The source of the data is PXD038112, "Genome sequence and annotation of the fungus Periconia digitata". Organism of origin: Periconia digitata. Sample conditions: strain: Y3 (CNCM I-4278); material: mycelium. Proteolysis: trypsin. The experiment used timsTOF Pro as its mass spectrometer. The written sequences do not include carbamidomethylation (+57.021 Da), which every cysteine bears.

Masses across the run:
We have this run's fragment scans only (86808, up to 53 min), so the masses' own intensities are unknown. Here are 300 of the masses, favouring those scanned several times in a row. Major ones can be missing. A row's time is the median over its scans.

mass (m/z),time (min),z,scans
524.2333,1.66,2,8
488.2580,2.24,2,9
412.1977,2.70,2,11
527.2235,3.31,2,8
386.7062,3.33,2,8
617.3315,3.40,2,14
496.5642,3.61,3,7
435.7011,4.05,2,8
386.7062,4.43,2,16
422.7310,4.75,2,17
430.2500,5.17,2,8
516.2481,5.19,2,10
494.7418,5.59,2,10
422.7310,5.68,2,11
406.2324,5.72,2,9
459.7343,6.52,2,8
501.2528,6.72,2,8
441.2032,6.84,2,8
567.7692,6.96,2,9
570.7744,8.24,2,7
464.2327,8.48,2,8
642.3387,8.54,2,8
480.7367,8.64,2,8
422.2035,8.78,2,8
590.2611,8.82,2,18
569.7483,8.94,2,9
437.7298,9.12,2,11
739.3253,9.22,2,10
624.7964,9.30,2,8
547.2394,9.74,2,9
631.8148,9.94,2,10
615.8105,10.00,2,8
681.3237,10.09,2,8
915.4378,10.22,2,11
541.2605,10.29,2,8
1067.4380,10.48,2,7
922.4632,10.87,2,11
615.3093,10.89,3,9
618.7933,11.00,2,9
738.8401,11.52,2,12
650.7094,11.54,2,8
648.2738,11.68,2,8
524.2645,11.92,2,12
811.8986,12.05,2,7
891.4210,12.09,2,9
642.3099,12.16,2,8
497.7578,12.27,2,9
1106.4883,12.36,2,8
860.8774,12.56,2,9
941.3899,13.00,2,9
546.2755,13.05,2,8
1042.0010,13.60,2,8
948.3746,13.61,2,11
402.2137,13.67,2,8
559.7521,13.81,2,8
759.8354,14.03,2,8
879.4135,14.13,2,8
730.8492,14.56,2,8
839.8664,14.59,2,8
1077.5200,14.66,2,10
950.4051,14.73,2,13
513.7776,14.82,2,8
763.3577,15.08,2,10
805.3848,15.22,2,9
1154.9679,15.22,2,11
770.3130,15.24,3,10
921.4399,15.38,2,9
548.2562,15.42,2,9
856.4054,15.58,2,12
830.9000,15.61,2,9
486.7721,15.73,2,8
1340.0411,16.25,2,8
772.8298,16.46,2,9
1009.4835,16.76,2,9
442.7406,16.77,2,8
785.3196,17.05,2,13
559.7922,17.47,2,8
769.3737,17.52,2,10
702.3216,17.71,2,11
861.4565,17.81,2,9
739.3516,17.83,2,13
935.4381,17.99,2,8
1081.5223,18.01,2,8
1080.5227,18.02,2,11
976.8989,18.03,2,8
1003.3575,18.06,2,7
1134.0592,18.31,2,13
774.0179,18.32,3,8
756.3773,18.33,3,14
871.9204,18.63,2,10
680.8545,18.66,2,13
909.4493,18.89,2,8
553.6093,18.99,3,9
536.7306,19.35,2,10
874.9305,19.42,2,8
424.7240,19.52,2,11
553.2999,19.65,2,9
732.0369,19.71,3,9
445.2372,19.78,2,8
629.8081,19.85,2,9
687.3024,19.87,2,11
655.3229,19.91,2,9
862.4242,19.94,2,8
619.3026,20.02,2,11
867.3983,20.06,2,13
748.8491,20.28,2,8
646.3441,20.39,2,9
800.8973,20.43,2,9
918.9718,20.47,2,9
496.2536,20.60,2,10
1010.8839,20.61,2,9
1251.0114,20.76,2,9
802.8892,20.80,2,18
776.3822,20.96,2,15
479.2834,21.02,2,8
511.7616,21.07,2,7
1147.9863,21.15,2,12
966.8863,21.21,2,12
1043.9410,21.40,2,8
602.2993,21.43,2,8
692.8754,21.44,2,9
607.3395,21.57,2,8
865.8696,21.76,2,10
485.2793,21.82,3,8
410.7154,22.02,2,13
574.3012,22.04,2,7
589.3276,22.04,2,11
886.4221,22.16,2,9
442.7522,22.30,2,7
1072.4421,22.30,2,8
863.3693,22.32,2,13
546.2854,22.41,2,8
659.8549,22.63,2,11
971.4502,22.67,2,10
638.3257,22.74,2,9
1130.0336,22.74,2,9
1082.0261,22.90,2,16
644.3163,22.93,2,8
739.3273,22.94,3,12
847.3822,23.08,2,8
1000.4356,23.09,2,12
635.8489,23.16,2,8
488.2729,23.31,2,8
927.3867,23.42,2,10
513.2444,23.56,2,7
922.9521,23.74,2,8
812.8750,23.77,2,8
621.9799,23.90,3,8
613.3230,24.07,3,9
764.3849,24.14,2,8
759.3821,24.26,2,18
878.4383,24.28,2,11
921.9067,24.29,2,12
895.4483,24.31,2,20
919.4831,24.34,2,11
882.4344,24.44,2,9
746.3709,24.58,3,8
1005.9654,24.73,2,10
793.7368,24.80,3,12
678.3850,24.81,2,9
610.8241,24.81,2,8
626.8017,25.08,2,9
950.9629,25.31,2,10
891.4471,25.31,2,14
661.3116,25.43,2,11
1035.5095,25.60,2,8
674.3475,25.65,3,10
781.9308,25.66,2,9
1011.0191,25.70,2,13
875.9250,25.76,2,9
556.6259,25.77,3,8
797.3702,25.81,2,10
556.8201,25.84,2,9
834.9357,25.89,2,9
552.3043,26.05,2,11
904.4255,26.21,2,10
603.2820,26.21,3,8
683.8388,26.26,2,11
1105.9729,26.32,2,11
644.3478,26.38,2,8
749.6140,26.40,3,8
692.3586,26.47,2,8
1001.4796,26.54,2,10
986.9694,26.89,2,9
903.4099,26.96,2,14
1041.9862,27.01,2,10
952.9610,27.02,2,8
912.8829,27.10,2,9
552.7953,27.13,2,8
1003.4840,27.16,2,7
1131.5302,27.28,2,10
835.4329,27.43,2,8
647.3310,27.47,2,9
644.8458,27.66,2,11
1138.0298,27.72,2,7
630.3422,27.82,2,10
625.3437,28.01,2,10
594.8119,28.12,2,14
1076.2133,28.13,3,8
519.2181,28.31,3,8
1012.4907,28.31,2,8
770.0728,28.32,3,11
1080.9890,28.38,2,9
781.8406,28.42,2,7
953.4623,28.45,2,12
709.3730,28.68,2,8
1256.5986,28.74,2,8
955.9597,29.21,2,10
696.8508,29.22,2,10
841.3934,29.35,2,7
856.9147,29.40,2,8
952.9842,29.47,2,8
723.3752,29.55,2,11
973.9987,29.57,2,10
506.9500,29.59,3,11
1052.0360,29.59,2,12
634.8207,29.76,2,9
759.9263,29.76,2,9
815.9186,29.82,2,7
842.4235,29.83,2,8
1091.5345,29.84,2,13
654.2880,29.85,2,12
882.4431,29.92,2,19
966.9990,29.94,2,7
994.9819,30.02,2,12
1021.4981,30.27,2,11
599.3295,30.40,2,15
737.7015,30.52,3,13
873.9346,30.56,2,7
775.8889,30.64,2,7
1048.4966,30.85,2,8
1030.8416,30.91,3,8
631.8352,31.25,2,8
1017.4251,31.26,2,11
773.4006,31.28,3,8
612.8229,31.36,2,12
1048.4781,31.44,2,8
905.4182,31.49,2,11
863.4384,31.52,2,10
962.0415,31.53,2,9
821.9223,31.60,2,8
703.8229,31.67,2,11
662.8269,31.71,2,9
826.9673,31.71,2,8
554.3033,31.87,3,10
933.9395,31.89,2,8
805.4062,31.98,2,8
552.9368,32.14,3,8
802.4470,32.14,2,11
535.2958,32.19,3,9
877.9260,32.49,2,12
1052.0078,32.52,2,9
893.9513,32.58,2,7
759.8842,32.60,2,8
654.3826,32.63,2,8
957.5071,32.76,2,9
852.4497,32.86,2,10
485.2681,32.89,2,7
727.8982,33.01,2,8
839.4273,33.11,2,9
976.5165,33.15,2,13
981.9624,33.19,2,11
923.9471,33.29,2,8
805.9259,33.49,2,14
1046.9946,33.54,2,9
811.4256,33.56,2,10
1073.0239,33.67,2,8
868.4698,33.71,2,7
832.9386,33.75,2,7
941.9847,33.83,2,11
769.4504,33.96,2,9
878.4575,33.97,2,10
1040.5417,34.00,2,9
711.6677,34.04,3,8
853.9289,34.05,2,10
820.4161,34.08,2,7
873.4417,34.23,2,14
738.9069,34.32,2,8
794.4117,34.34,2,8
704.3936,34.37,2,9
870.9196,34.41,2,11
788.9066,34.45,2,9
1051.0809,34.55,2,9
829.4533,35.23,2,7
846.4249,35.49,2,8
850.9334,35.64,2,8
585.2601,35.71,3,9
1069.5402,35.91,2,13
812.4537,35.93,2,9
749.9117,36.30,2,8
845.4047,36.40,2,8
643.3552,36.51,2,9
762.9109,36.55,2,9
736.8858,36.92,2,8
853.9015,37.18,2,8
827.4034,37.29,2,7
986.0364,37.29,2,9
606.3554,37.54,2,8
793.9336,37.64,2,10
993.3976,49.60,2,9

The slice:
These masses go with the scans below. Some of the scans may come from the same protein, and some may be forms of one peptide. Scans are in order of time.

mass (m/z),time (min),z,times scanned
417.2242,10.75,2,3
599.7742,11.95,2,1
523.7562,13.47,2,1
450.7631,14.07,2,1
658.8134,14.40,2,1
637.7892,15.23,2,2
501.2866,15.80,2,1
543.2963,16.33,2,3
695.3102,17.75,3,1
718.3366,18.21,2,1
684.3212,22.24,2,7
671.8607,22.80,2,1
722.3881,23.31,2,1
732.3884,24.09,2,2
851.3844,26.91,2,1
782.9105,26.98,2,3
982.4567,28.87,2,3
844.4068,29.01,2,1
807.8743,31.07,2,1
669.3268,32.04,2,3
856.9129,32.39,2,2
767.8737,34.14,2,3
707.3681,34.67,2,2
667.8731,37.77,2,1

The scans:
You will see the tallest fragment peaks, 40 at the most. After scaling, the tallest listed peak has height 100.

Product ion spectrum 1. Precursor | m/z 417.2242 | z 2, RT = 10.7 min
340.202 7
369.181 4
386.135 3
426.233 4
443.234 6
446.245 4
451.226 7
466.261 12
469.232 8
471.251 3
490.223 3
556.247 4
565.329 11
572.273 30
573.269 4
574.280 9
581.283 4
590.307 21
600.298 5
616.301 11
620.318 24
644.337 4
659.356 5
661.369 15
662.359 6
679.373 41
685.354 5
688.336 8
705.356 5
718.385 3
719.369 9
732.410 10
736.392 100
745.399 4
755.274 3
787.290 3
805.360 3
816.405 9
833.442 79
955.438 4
Ions assigned: 451.226: b5-H2O | 466.261: y4 | 469.232: b5 | 565.329: y5 | 616.301: b6 | 679.373: y6 | 718.385: y7-H2O | 719.369: y7-NH3 | 736.392: y7 | 833.442: precursor
First choice: PGNVTFAK
Confidence: 99%
Source protein: DUF1000-domain-containing protein (PDIGIT_LOCUS14650, A0A9W4UR37)

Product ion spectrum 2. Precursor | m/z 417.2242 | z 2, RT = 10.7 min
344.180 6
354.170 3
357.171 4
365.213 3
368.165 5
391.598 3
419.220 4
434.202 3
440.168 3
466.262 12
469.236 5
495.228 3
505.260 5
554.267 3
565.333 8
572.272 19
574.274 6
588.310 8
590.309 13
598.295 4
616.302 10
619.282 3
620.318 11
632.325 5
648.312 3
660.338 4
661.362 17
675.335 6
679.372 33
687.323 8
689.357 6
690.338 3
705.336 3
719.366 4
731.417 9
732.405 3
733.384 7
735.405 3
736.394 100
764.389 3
Same precursor as scan 1 and at about the same time. The peaks in common include scan 1's b5, b6, y4, y5, y6 and y7.
Ions assigned: 365.213: y3 | 466.262: y4 | 469.236: b5 | 565.333: y5 | 588.310: a6 | 598.295: b6-H2O | 616.302: b6 | 661.362: y6-H2O | 679.372: y6 | 719.366: y7-NH3 | 736.394: y7
First choice: PGNVTFAK
Confidence: 99%
Source protein: DUF1000-domain-containing protein (PDIGIT_LOCUS14650, A0A9W4UR37)

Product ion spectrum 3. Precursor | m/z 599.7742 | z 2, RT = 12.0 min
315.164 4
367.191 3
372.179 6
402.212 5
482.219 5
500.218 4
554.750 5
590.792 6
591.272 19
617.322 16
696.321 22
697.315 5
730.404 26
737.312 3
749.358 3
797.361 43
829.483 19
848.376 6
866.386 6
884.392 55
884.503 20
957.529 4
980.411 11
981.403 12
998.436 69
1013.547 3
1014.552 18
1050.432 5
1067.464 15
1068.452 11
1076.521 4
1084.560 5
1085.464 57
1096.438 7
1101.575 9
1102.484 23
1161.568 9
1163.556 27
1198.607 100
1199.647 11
Ions assigned: 315.164: b3 | 367.191: y3 | 482.219: y4 | 696.321: y6 | 797.361: y7 | 866.386: y8-H2O | 884.392: y8 | 981.403: y9-NH3 | 998.436: y9 | 1067.464: y10-H2O | 1085.464: y10
First choice: LSNSTDVDGYK
Confidence: 99%
Source protein: NAD(P)-binding protein (PDIGIT_LOCUS263, A0A9W4TZB2)

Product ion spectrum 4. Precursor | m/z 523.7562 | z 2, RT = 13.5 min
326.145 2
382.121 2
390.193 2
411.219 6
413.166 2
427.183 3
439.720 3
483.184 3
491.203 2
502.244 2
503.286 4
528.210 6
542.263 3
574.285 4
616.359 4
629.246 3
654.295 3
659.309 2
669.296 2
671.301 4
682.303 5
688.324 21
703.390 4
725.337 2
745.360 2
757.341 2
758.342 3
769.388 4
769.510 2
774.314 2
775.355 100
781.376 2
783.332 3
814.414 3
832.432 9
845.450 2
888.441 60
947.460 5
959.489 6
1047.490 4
Ions assigned: 411.219: y3 | 574.285: y4 | 671.301: y5-NH3 | 688.324: y5 | 757.341: y6-H2O | 758.342: y6-NH3 | 775.355: y6 | 888.441: y7 | 959.489: y8
First choice: SAISNYYTK
Confidence: 99%
Source protein: Iron-sulfur cluster assembly protein (PDIGIT_LOCUS8290, A0A9W4XRU2)
Probably mixed in: TDESLINEK (2+, m/z 524.76): 390.193: y3 | 616.359: y5 | 703.390: y6 | 832.432: y7 | 947.460: y8

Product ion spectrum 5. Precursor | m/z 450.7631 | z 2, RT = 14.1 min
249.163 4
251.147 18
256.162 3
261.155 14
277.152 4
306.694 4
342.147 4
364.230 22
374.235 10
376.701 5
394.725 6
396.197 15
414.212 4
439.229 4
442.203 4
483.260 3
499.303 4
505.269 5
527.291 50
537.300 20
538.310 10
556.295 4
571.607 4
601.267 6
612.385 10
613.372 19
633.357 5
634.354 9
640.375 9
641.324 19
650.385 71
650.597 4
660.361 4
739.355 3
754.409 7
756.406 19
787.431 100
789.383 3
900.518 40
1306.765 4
Ions assigned: 251.147: b2 | 261.155: y2 | 277.152: internal LY | 364.230: b3 | 374.235: y3 | 414.212: internal HLY | 527.291: b4 | 537.300: y4 | 633.357: y5-NH3 | 640.375: b5 | 650.385: y5 | 754.409: b6 | 787.431: y6 | 900.518: precursor
First choice: IHLYINK
Confidence: 99%
Source protein: DUF1000-domain-containing protein (PDIGIT_LOCUS14650, A0A9W4UR37)

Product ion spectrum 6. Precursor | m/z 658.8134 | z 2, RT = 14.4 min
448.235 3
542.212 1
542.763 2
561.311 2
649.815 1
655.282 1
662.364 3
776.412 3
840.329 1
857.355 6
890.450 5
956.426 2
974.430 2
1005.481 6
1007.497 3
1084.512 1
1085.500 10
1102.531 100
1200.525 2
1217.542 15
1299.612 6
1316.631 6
Ions assigned: 448.235: y4 | 542.763: y10-H2O++ | 561.311: y5 | 649.815: precursor-H2O++ | 662.364: y6 | 776.412: y7 | 890.450: y8 | 956.426: b9 | 1005.481: y9 | 1084.512: y10-H2O | 1085.500: y10-NH3 | 1102.531: y10 | 1200.525: y11-NH3 | 1217.542: y11 | 1316.631: precursor
First choice: VDPDNNTISDVK
Confidence: 99%
Source protein: Iron-sulfur cluster assembly protein (PDIGIT_LOCUS8290, A0A9W4XRU2)

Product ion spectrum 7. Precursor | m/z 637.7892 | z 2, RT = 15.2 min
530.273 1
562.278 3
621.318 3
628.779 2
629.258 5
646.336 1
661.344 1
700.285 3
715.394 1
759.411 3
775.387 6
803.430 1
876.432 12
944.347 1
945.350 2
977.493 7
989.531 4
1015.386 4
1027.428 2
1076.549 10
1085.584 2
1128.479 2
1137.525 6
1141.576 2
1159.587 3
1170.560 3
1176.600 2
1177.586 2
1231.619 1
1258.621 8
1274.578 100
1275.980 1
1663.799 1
Ions assigned: 628.779: precursor-H2O++ | 629.258: b5 | 646.336: y6 | 700.285: b6 | 759.411: y7 | 944.347: b8 | 977.493: y9 | 1015.386: b9 | 1128.479: b10 | 1137.525: y10 | 1274.578: precursor
First choice: HCSMLAEDAIK
Confidence: 99%
Source protein: Iron-sulfur cluster assembly protein (PDIGIT_LOCUS8290, A0A9W4XRU2)

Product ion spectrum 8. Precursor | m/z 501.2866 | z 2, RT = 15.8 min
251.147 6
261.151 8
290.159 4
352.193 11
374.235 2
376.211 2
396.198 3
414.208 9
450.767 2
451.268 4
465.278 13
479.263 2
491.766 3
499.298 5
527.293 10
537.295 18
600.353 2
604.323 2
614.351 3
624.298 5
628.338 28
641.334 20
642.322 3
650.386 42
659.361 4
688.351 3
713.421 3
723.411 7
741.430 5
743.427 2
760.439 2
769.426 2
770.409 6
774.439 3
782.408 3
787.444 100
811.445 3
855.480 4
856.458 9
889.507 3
Relative to scan 5, this peptide measures about 101.05 Da heavier. The peaks in common include scan 5's y2, y3, y4, y5 and y6. Moved by the same mass: that scan's b2 to 352.193 (b3 here), b3 to 465.278 (b4 here), b4 to 628.338 (b5 here), b5 to 741.430 (b6 here).
Ions assigned: 251.147: internal IH | 261.151: y2 | 352.193: b3 | 374.235: y3 | 414.208: internal HLY | 450.767: y7++ | 465.278: b4 | 527.293: internal IHLY | 537.295: y4 | 628.338: b5 | 650.386: y5 | 723.411: b6-H2O | 741.430: b6 | 770.409: y6-NH3 | 787.444: y6 | 855.480: b7
First choice: TIHLYINK
Confidence: 99%
Source protein: DUF1000-domain-containing protein (PDIGIT_LOCUS14650, A0A9W4UR37)

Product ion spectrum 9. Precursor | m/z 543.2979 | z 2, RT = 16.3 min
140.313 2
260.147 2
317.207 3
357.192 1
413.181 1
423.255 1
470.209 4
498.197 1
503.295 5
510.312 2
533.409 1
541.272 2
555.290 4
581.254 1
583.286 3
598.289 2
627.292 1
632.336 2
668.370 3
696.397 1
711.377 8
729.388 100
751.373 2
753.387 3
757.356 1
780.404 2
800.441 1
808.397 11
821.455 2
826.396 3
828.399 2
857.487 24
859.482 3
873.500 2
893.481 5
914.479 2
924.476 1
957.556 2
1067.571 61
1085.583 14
Ions assigned: 357.192: internal WGI | 413.181: internal PEW | 503.295: y4 | 541.272: internal KPEW | 583.286: internal PEWGI | 632.336: y5 | 711.377: y6-H2O | 729.388: y6 | 751.373: b6-H2O | 808.397: b7-H2O | 826.396: b7 | 857.487: y7
First choice: EVKPEWGIK
Confidence: 99%
Source protein: NAD(P)-binding protein (PDIGIT_LOCUS263, A0A9W4TZB2)

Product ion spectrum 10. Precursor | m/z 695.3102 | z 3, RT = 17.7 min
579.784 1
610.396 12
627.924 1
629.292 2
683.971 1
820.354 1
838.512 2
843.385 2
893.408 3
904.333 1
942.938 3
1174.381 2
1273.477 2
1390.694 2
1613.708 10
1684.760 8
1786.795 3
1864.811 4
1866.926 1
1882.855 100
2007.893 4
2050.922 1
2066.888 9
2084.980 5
Ions assigned: 610.396: y5 | 838.512: y7 | 893.408: y16++ | 1613.708: y14 | 1684.760: y15 | 1882.855: y17
First choice: SNPTAGDDEDEDEVPLRPK
Confidence: 90%
Source protein: DUF1000-domain-containing protein (PDIGIT_LOCUS14650, A0A9W4UR37)

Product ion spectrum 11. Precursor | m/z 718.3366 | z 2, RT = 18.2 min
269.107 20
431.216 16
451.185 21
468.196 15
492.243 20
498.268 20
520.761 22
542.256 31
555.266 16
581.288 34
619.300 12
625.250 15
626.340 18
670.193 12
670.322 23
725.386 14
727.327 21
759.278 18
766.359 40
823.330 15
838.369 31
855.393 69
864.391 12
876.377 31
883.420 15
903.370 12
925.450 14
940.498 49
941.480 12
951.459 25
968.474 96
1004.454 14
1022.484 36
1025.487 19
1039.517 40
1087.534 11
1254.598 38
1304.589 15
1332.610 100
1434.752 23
Ions assigned: 269.107: y2 | 451.185: y4-NH3 | 542.256: b5 | 581.288: y5 | 670.322: b6 | 727.327: b7 | 766.359: y7 | 838.369: b8-NH3 | 855.393: b8 | 951.459: b9-NH3 | 968.474: b9 | 1004.454: y9-H2O | 1022.484: y9 | 1039.517: b10 | 1254.598: b12
First choice: VNAEQQGQIAQSY
Confidence: 99%
Source protein: DUF1000-domain-containing protein (PDIGIT_LOCUS14650, A0A9W4UR37)

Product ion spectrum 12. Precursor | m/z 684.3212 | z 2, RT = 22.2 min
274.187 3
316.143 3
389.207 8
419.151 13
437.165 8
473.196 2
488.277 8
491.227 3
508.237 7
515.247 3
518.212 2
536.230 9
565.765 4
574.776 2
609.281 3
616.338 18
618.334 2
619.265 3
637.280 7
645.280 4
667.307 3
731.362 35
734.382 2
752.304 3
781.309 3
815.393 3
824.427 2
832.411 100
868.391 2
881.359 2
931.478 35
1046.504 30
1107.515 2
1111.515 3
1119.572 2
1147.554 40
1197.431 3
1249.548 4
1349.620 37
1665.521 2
Ions assigned: 274.187: y2 | 389.207: y3 | 419.151: b4-H2O | 437.165: b4 | 488.277: y4 | 508.237: a5 | 515.247: y9-NH3++ | 536.230: b5 | 565.765: y10-NH3++ | 609.281: a6 | 616.338: y5 | 619.265: b6-H2O | 637.280: b6 | 731.362: y6 | 752.304: b7 | 815.393: y7-NH3 | 832.411: y7 | 931.478: y8 | 1046.504: y9 | 1147.554: y10
First choice: GYTDVTDQVDVR
Confidence: 99%
Source protein: DUF1000-domain-containing protein (PDIGIT_LOCUS14650, A0A9W4UR37)

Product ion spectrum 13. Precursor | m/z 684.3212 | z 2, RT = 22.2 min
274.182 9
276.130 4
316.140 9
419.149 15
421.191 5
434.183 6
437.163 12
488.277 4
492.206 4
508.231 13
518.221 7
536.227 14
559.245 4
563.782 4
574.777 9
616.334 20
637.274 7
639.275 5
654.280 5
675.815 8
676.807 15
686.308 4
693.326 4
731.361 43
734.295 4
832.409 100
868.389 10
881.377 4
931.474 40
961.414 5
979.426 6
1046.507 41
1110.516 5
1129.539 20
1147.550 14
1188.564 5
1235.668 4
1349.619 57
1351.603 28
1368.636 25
The same precursor as scan 12 and at about the same time. Shared peaks include scan 12's y2, y4, y5, y6, y7, y8, y9 and y10.
Ions assigned: 274.182: y2 | 419.149: b4-H2O | 437.163: b4 | 488.277: y4 | 508.231: a5 | 518.221: b5-H2O | 536.227: b5 | 616.334: y5 | 637.274: b6 | 675.815: precursor-NH3++ | 731.361: y6 | 734.295: b7-H2O | 832.409: y7 | 931.474: y8 | 961.414: b9-H2O | 979.426: b9 | 1046.507: y9 | 1129.539: y10-H2O | 1147.550: y10
First choice: GYTDVTDQVDVR
Confidence: 99%
Source protein: DUF1000-domain-containing protein (PDIGIT_LOCUS14650, A0A9W4UR37)

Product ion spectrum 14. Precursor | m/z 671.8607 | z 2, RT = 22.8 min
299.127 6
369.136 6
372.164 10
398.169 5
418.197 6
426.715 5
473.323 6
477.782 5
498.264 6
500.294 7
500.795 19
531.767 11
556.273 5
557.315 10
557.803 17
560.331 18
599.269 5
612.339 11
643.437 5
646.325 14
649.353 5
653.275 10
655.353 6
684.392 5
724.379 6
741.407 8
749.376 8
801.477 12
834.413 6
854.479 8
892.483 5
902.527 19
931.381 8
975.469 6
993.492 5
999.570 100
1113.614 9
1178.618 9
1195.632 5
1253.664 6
Ions assigned: 500.294: y9++ | 557.315: y10++ | 560.331: y5 | 612.339: y12-H2O++ | 653.275: b7-NH3 | 801.477: y7 | 902.527: y8 | 999.570: y9 | 1113.614: y10 | 1178.618: b12-H2O
First choice: TGANPTQLSNVIK
Confidence: 90%
Source protein: DUF1000-domain-containing protein (PDIGIT_LOCUS14650, A0A9W4UR37)

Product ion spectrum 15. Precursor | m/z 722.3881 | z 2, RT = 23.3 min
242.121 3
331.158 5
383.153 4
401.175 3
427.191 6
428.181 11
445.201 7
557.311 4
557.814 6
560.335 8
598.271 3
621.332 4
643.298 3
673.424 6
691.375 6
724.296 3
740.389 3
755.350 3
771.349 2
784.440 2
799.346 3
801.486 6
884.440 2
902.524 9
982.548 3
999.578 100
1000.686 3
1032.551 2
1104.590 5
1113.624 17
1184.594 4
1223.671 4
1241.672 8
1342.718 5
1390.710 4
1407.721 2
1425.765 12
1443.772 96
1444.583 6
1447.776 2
Against scan 14, this peptide measures about 101.05 Da heavier. The peaks in common include that scan's y5, y7, y8, y9, y10 and y10++.
Ions assigned: 331.158: b4 | 427.191: b5-H2O | 428.181: b5-NH3 | 445.201: b5 | 557.311: y10++ | 560.335: y5 | 621.332: y12++ | 643.298: b7 | 673.424: y6 | 771.349: b8 | 784.440: y7-NH3 | 801.486: y7 | 884.440: b9 | 902.524: y8 | 982.548: y9-NH3 | 999.578: y9 | 1113.624: y10 | 1184.594: b12 | 1223.671: y12-H2O | 1241.672: y12 | 1342.718: y13 | 1443.772: precursor
First choice: TTGANPTQLSNVIK
Confidence: 99%
Source protein: DUF1000-domain-containing protein (PDIGIT_LOCUS14650, A0A9W4UR37)

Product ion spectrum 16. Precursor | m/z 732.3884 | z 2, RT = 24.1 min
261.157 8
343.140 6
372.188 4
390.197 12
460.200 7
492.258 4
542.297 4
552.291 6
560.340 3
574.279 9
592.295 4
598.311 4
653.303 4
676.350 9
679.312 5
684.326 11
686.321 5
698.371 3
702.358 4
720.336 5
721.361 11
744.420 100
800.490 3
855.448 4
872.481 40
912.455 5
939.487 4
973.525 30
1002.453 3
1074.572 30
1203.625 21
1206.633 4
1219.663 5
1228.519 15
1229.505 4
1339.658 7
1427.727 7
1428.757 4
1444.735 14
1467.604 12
Ions assigned: 261.157: b2 | 372.188: b3-H2O | 390.197: b3 | 460.200: internal ETTQ | 560.340: y6 | 574.279: b5-H2O | 592.295: b5 | 744.420: y8 | 855.448: y9-NH3 | 872.481: y9 | 973.525: y10 | 1074.572: y11 | 1203.625: y12
First choice: LFETTQPSTLAAGK
Confidence: 90%
Source protein: DUF1000-domain-containing protein (PDIGIT_LOCUS14650, A0A9W4UR37)

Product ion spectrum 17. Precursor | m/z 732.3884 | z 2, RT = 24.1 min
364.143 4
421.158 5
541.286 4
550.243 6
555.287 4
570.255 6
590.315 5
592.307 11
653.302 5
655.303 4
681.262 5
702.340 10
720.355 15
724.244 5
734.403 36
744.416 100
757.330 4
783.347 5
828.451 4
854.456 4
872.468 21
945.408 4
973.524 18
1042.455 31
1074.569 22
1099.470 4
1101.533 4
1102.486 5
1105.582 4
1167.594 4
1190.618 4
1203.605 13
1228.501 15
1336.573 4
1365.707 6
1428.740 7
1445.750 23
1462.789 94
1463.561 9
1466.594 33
The same precursor as scan 16 and at about the same time. Recurring here: scan 16's b5, y8, y9, y10, y11 and y12.
Ions assigned: 592.307: b5 | 702.340: b6-H2O | 720.355: b6 | 744.416: y8 | 854.456: y9-H2O | 872.468: y9 | 973.524: y10 | 1074.569: y11 | 1101.533: b10-NH3 | 1203.605: y12
First choice: LFETTQPSTLAAGK
Confidence: 90%
Source protein: DUF1000-domain-containing protein (PDIGIT_LOCUS14650, A0A9W4UR37)

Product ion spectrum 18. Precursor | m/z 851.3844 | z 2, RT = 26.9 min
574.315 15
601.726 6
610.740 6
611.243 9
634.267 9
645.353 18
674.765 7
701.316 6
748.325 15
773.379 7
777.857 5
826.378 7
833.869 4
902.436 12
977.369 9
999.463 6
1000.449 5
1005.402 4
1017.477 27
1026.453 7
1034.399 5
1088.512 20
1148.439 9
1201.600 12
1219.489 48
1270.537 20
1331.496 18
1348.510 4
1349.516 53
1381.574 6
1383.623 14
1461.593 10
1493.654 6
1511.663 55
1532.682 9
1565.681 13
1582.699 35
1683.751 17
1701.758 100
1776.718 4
Ions assigned: 826.378: b7 | 1026.453: b9 | 1270.537: b11 | 1493.654: b13-H2O | 1511.663: b13 | 1565.681: b14-NH3 | 1582.699: b14 | 1701.758: precursor
First choice: QHNLGFEEAEDIQAT
Confidence: 90%
Source protein: DUF1000-domain-containing protein (PDIGIT_LOCUS14650, A0A9W4UR37)

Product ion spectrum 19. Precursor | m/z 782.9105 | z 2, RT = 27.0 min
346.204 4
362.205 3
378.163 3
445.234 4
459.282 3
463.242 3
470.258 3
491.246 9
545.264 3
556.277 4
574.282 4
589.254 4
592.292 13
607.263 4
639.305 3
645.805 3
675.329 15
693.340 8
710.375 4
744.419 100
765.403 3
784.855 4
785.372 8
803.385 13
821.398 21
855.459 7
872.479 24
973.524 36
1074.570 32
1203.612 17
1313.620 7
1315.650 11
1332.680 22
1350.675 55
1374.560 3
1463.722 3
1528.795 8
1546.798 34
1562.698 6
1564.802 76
Relative to scan 16, this peptide measures about 101.04 Da heavier. The peaks in common include scan 16's y8, y9, y10, y11 and y12. Moved by the same mass: scan 16's b2 to 362.205 (b3 here), b3 to 491.246 (b4 here), b5 to 693.340 (b6 here).
Ions assigned: 346.204: y4 | 362.205: b3 | 378.163: internal FET | 470.258: internal PSTLA | 491.246: b4 | 574.282: b5-H2O | 592.292: b5 | 675.329: b6-H2O | 693.340: b6 | 744.419: y8 | 803.385: b7-H2O | 821.398: b7 | 872.479: y9 | 973.524: y10 | 1074.570: y11 | 1203.612: y12 | 1332.680: y13-H2O | 1350.675: y13 | 1564.802: precursor
First choice: TLFETTQPSTLAAGK
Confidence: 99%
Source protein: DUF1000-domain-containing protein (PDIGIT_LOCUS14650, A0A9W4UR37)

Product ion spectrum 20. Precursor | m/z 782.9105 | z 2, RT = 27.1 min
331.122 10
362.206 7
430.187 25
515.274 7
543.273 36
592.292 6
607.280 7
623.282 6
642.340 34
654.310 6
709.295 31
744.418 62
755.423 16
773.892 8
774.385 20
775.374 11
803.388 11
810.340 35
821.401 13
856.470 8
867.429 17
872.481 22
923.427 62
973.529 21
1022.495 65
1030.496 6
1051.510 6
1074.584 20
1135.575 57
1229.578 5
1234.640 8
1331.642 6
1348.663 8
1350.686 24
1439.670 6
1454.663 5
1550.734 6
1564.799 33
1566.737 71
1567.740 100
The same precursor as scan 19 and at about the same time. The peaks in common include that scan's b3, b5, b7, y8, y9, y10, y11 and y13.
Ions assigned: 362.206: b3 | 592.292: b5 | 744.418: y8 | 803.388: b7-H2O | 821.401: b7 | 872.481: y9 | 973.529: y10 | 1074.584: y11 | 1350.686: y13
First choice: TLFETTQPSTLAAGK
Confidence: 90%
Source protein: DUF1000-domain-containing protein (PDIGIT_LOCUS14650, A0A9W4UR37)

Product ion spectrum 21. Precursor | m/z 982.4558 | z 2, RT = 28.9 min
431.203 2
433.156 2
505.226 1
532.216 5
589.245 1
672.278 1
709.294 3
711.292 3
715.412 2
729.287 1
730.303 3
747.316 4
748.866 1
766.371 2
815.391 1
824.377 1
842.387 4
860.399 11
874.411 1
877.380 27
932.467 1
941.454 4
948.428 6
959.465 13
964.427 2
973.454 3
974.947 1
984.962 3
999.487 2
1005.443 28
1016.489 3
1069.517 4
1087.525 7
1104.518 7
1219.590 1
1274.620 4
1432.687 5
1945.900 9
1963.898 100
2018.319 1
Ions assigned: 433.156: b4 | 532.216: b5 | 589.245: b6 | 672.278: b7-H2O | 709.294: y6 | 747.316: b8 | 766.371: y16++ | 815.391: y17-NH3++ | 842.387: b9-H2O | 860.399: b9 | 874.411: y18++ | 877.380: y8 | 941.454: b10-H2O | 948.428: y9 | 959.465: b10 | 973.454: precursor-H2O++ | 1005.443: y10 | 1016.489: b11 | 1069.517: b12-H2O | 1087.525: b12 | 1104.518: y11 | 1274.620: y13 | 1432.687: y15 | 1963.898: precursor
First choice: TDTDVGTGLVGAPACGDVMK
Confidence: 99%
Source protein: Iron-sulfur cluster assembly protein (PDIGIT_LOCUS8290, A0A9W4XRU2)

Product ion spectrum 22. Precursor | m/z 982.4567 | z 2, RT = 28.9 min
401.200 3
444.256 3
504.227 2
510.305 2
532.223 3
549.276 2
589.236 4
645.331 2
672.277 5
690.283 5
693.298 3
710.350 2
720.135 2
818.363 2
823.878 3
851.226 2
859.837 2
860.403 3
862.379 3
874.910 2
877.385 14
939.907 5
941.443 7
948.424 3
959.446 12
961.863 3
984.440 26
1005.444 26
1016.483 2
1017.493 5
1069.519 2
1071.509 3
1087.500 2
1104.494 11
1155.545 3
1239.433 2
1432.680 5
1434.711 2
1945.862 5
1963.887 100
Same precursor as scan 21 and at about the same time. Shared peaks include that scan's b6, b9, b11, y8, y9, y10, y11 and y15.
Ions assigned: 504.227: a5 | 532.223: b5 | 549.276: y5 | 589.236: b6 | 672.277: b7-H2O | 690.283: b7 | 860.403: b9 | 877.385: y8 | 941.443: b10-H2O | 948.424: y9 | 1005.444: y10 | 1016.483: b11 | 1069.519: b12-H2O | 1087.500: y11-NH3 | 1104.494: y11 | 1432.680: y15 | 1963.887: precursor
First choice: TDTDVGTGLVGAPACGDVMK
Confidence: 90%
Source protein: Iron-sulfur cluster assembly protein (PDIGIT_LOCUS8290, A0A9W4XRU2)

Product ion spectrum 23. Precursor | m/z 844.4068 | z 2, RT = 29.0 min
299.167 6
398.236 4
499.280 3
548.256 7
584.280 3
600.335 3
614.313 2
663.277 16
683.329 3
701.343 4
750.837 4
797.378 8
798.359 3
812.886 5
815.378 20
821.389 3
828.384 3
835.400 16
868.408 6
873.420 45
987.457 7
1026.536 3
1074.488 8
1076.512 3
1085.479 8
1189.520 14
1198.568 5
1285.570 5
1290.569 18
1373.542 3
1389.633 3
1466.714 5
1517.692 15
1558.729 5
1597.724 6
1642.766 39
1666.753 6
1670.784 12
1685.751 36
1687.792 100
Ions assigned: 299.167: b3 | 398.236: b4 | 499.280: b5 | 548.256: y5 | 614.313: b6 | 663.277: y6 | 683.329: b7-H2O | 701.343: b7 | 750.837: y14-NH3++ | 797.378: b8-H2O | 798.359: b8-NH3 | 815.378: b8 | 835.400: precursor-H2O++ | 873.420: y8 | 987.457: y9 | 1074.488: y10 | 1189.520: y11 | 1290.569: y12 | 1389.633: y13 | 1517.692: y14 | 1687.792: precursor
First choice: GLQVTDSNPLDGMQGR
Confidence: 99%
Source protein: DUF1688-domain-containing protein (PDIGIT_LOCUS2673, A0A9W4XR41)

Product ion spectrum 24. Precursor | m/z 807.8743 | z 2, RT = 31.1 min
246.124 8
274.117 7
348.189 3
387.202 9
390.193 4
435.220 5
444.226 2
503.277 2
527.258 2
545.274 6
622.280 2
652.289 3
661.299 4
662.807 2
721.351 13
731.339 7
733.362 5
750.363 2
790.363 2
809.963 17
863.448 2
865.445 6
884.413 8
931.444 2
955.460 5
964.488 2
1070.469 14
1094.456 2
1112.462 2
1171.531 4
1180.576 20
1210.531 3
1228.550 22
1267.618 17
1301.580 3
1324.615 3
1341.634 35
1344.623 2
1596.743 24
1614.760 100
Ions assigned: 246.124: a2 | 274.117: b2 | 387.202: b3 | 390.193: y3 | 444.226: b4 | 503.277: y4 | 527.258: b5-H2O | 545.274: b5 | 662.807: y12-NH3++ | 721.351: y6 | 731.339: b7 | 884.413: y7 | 955.460: y8 | 1070.469: y9 | 1094.456: b10-H2O | 1112.462: b10 | 1171.531: y10 | 1210.531: y11-H2O | 1228.550: y11 | 1324.615: y12-NH3 | 1341.634: y12
First choice: CILGTDAYSMINEK
Confidence: 99%
Source protein: NAD(P)-binding protein (PDIGIT_LOCUS263, A0A9W4TZB2)

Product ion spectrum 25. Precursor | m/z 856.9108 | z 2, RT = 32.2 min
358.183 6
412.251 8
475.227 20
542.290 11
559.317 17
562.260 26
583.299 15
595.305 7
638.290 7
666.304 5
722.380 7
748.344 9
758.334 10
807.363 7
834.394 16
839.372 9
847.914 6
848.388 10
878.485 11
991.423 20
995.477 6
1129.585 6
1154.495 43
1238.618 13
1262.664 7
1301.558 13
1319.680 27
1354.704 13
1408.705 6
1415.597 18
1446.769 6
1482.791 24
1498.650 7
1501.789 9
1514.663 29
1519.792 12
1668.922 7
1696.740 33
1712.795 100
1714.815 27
Ions assigned: 412.251: b4 | 475.227: y4 | 542.290: b5-NH3 | 559.317: b5 | 562.260: y5 | 722.380: b6 | 748.344: y6 | 807.363: y13++ | 847.914: precursor-H2O++ | 848.388: precursor-NH3++ | 991.423: y8 | 1154.495: y9 | 1301.558: y10 | 1415.597: y11 | 1514.663: y12 | 1712.795: precursor
First choice: VVVNFYNEWSPACK
Confidence: 99%
Source protein: DUF1000-domain-containing protein (PDIGIT_LOCUS14650, A0A9W4UR37)

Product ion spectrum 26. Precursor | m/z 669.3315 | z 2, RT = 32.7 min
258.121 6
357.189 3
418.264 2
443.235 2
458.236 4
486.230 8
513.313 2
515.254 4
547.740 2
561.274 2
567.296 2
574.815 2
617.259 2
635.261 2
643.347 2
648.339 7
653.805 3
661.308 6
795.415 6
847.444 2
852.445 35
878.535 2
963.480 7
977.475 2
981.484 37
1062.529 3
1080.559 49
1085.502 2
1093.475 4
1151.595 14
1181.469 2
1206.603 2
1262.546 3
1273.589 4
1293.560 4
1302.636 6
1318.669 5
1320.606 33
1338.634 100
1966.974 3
Ions assigned: 258.121: b2 | 357.189: b3 | 418.264: y4 | 458.236: a4 | 486.230: b4 | 567.296: y11-H2O++ | 795.415: y7 | 852.445: y8 | 963.480: y9-H2O | 981.484: y9 | 1062.529: y10-H2O | 1080.559: y10 | 1151.595: y11
First choice: WAVEGFTEAISK
Confidence: 99%
Source protein: NAD(P)-binding protein (PDIGIT_LOCUS263, A0A9W4TZB2)

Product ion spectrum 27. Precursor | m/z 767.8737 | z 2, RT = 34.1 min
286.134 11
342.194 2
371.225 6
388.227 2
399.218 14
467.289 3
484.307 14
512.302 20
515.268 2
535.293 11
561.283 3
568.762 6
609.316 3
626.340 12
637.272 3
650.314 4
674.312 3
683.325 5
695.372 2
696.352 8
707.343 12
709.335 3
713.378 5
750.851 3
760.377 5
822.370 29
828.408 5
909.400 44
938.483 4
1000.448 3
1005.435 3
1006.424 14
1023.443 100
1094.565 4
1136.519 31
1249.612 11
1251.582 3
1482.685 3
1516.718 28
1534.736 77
Ions assigned: 286.134: b3 | 371.225: a4 | 388.227: y4 | 399.218: b4 | 484.307: a5 | 512.302: b5 | 535.293: y5 | 568.762: y11++ | 609.316: b6-NH3 | 626.340: b6 | 650.314: y6 | 674.312: y13-NH3++ | 695.372: b7-H2O | 696.352: b7-NH3 | 707.343: y7 | 713.378: b7 | 822.370: y8 | 828.408: b8 | 909.400: y9 | 1000.448: b10 | 1005.435: y10-H2O | 1006.424: y10-NH3 | 1023.443: y10 | 1136.519: y11 | 1249.612: y12 | 1534.736: precursor
First choice: GLDLLNSDGDFGGVR
Confidence: 99%
Source protein: DUF1000-domain-containing protein (PDIGIT_LOCUS14650, A0A9W4UR37)

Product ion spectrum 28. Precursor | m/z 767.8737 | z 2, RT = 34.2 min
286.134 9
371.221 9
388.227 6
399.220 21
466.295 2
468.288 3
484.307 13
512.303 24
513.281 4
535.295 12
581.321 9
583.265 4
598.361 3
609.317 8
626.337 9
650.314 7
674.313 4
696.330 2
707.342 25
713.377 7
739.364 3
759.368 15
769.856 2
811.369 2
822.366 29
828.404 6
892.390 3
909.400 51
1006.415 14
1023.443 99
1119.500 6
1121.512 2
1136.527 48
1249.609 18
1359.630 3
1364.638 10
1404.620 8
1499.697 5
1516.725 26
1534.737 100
The same precursor as scan 27 and at about the same time. The peaks in common include scan 27's y5, y6, y7, y8, y9, y10, y11 and y12.
Ions assigned: 286.134: b3 | 388.227: y4 | 399.220: b4 | 484.307: a5 | 512.303: b5 | 535.295: y5 | 609.317: b6-NH3 | 650.314: y6 | 674.313: y13-NH3++ | 707.342: y7 | 713.377: b7 | 739.364: y14++ | 759.368: precursor-NH3++ | 811.369: b8-NH3 | 822.366: y8 | 828.404: b8 | 909.400: y9 | 1006.415: y10-NH3 | 1023.443: y10 | 1119.500: y11-NH3 | 1136.527: y11 | 1249.609: y12 | 1364.638: y13 | 1534.737: precursor
First choice: GLDLLNSDGDFGGVR
Confidence: 99%
Source protein: DUF1000-domain-containing protein (PDIGIT_LOCUS14650, A0A9W4UR37)

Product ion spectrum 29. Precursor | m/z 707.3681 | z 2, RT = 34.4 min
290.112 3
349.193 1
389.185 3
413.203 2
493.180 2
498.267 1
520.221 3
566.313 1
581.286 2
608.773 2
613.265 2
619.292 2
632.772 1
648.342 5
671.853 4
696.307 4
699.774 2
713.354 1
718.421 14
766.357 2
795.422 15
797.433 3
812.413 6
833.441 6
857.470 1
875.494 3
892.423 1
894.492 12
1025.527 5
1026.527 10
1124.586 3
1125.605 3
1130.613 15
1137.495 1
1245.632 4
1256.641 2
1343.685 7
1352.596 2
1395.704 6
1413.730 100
Ions assigned: 581.286: b6 | 671.853: y12++ | 696.307: b7 | 718.421: y6 | 833.441: y7 | 892.423: b9 | 1130.613: y10 | 1245.632: y11
First choice: APDPSLDPVAYLR
Confidence: 90%
Source protein: DUF1688-domain-containing protein (PDIGIT_LOCUS2673, A0A9W4XR41)

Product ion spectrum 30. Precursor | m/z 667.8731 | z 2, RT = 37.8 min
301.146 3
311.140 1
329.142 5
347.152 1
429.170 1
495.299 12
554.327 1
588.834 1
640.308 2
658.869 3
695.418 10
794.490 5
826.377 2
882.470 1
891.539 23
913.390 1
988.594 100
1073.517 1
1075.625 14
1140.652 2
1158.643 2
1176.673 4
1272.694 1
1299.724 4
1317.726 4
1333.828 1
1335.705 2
Ions assigned: 329.142: b4-H2O | 347.152: b4 | 554.327: internal PPVFI | 588.834: y10++ | 658.869: precursor-H2O++ | 695.418: y5 | 794.490: y6 | 882.470: b9-H2O | 891.539: y7 | 988.594: y8 | 1075.625: y9 | 1176.673: y10
First choice: SATSPPVFIIFR
Confidence: 99%
Source protein: DUF1000-domain-containing protein (PDIGIT_LOCUS14650, A0A9W4UR37)

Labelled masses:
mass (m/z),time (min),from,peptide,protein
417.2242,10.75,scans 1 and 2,PGNVTFAK,DUF1000-domain-containing protein (A0A9W4UR37)
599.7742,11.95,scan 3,LSNSTDVDGYK,NAD(P)-binding protein (A0A9W4TZB2)
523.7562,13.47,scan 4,SAISNYYTK,Iron-sulfur cluster assembly protein (A0A9W4XRU2)
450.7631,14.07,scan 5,IHLYINK,DUF1000-domain-containing protein (A0A9W4UR37)
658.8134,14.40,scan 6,VDPDNNTISDVK,Iron-sulfur cluster assembly protein (A0A9W4XRU2)
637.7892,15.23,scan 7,HCSMLAEDAIK,Iron-sulfur cluster assembly protein (A0A9W4XRU2)
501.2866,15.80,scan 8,TIHLYINK,DUF1000-domain-containing protein (A0A9W4UR37)
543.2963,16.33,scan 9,EVKPEWGIK,NAD(P)-binding protein (A0A9W4TZB2)
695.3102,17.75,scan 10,SNPTAGDDEDEDEVPLRPK,DUF1000-domain-containing protein (A0A9W4UR37)
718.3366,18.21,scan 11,VNAEQQGQIAQSY,DUF1000-domain-containing protein (A0A9W4UR37)
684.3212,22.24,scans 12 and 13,GYTDVTDQVDVR,DUF1000-domain-containing protein (A0A9W4UR37)
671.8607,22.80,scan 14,TGANPTQLSNVIK,DUF1000-domain-containing protein (A0A9W4UR37)
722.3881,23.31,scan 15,TTGANPTQLSNVIK,DUF1000-domain-containing protein (A0A9W4UR37)
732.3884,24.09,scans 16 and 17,LFETTQPSTLAAGK,DUF1000-domain-containing protein (A0A9W4UR37)
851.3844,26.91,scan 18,QHNLGFEEAEDIQAT,DUF1000-domain-containing protein (A0A9W4UR37)
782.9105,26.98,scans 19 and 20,TLFETTQPSTLAAGK,DUF1000-domain-containing protein (A0A9W4UR37)
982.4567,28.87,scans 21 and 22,TDTDVGTGLVGAPACGDVMK,Iron-sulfur cluster assembly protein (A0A9W4XRU2)
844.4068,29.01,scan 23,GLQVTDSNPLDGMQGR,DUF1688-domain-containing protein (A0A9W4XR41)
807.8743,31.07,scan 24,CILGTDAYSMINEK,NAD(P)-binding protein (A0A9W4TZB2)
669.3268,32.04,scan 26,WAVEGFTEAISK,NAD(P)-binding protein (A0A9W4TZB2)
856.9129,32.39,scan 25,VVVNFYNEWSPACK,DUF1000-domain-containing protein (A0A9W4UR37)
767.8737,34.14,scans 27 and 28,GLDLLNSDGDFGGVR,DUF1000-domain-containing protein (A0A9W4UR37)
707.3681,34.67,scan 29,APDPSLDPVAYLR,DUF1688-domain-containing protein (A0A9W4XR41)
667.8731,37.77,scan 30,SATSPPVFIIFR,DUF1000-domain-containing protein (A0A9W4UR37)

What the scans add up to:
- Scans 1, 2, 5, 8, 10, 11, 12, 13, 14, 15, 16, 17, 18, 19, 20, 25, 27, 28 and 30: 14 peptides of DUF1000-domain-containing protein (PDIGIT_LOCUS14650, A0A9W4UR37). These scans cover residues 23-36, 52-84, 92-105, 142-183 and 225-266 of its 339 residues.
- Scans 3, 9, 24 and 26: 4 peptides of NAD(P)-binding protein (PDIGIT_LOCUS263, A0A9W4TZB2). These scans cover residues 154-174, 242-255 and 269-279 of its 281 residues.
- Scans 4, 6, 7, 21 and 22: 4 peptides of Iron-sulfur cluster assembly protein (PDIGIT_LOCUS8290, A0A9W4XRU2). These scans cover residues 67-86, 91-102 and 150-169 of its 201 residues.
- Scans 23 and 29: 2 peptides of DUF1688-domain-containing protein (PDIGIT_LOCUS2673, A0A9W4XR41). These scans cover residues 51-63 and 227-242 of its 493 residues.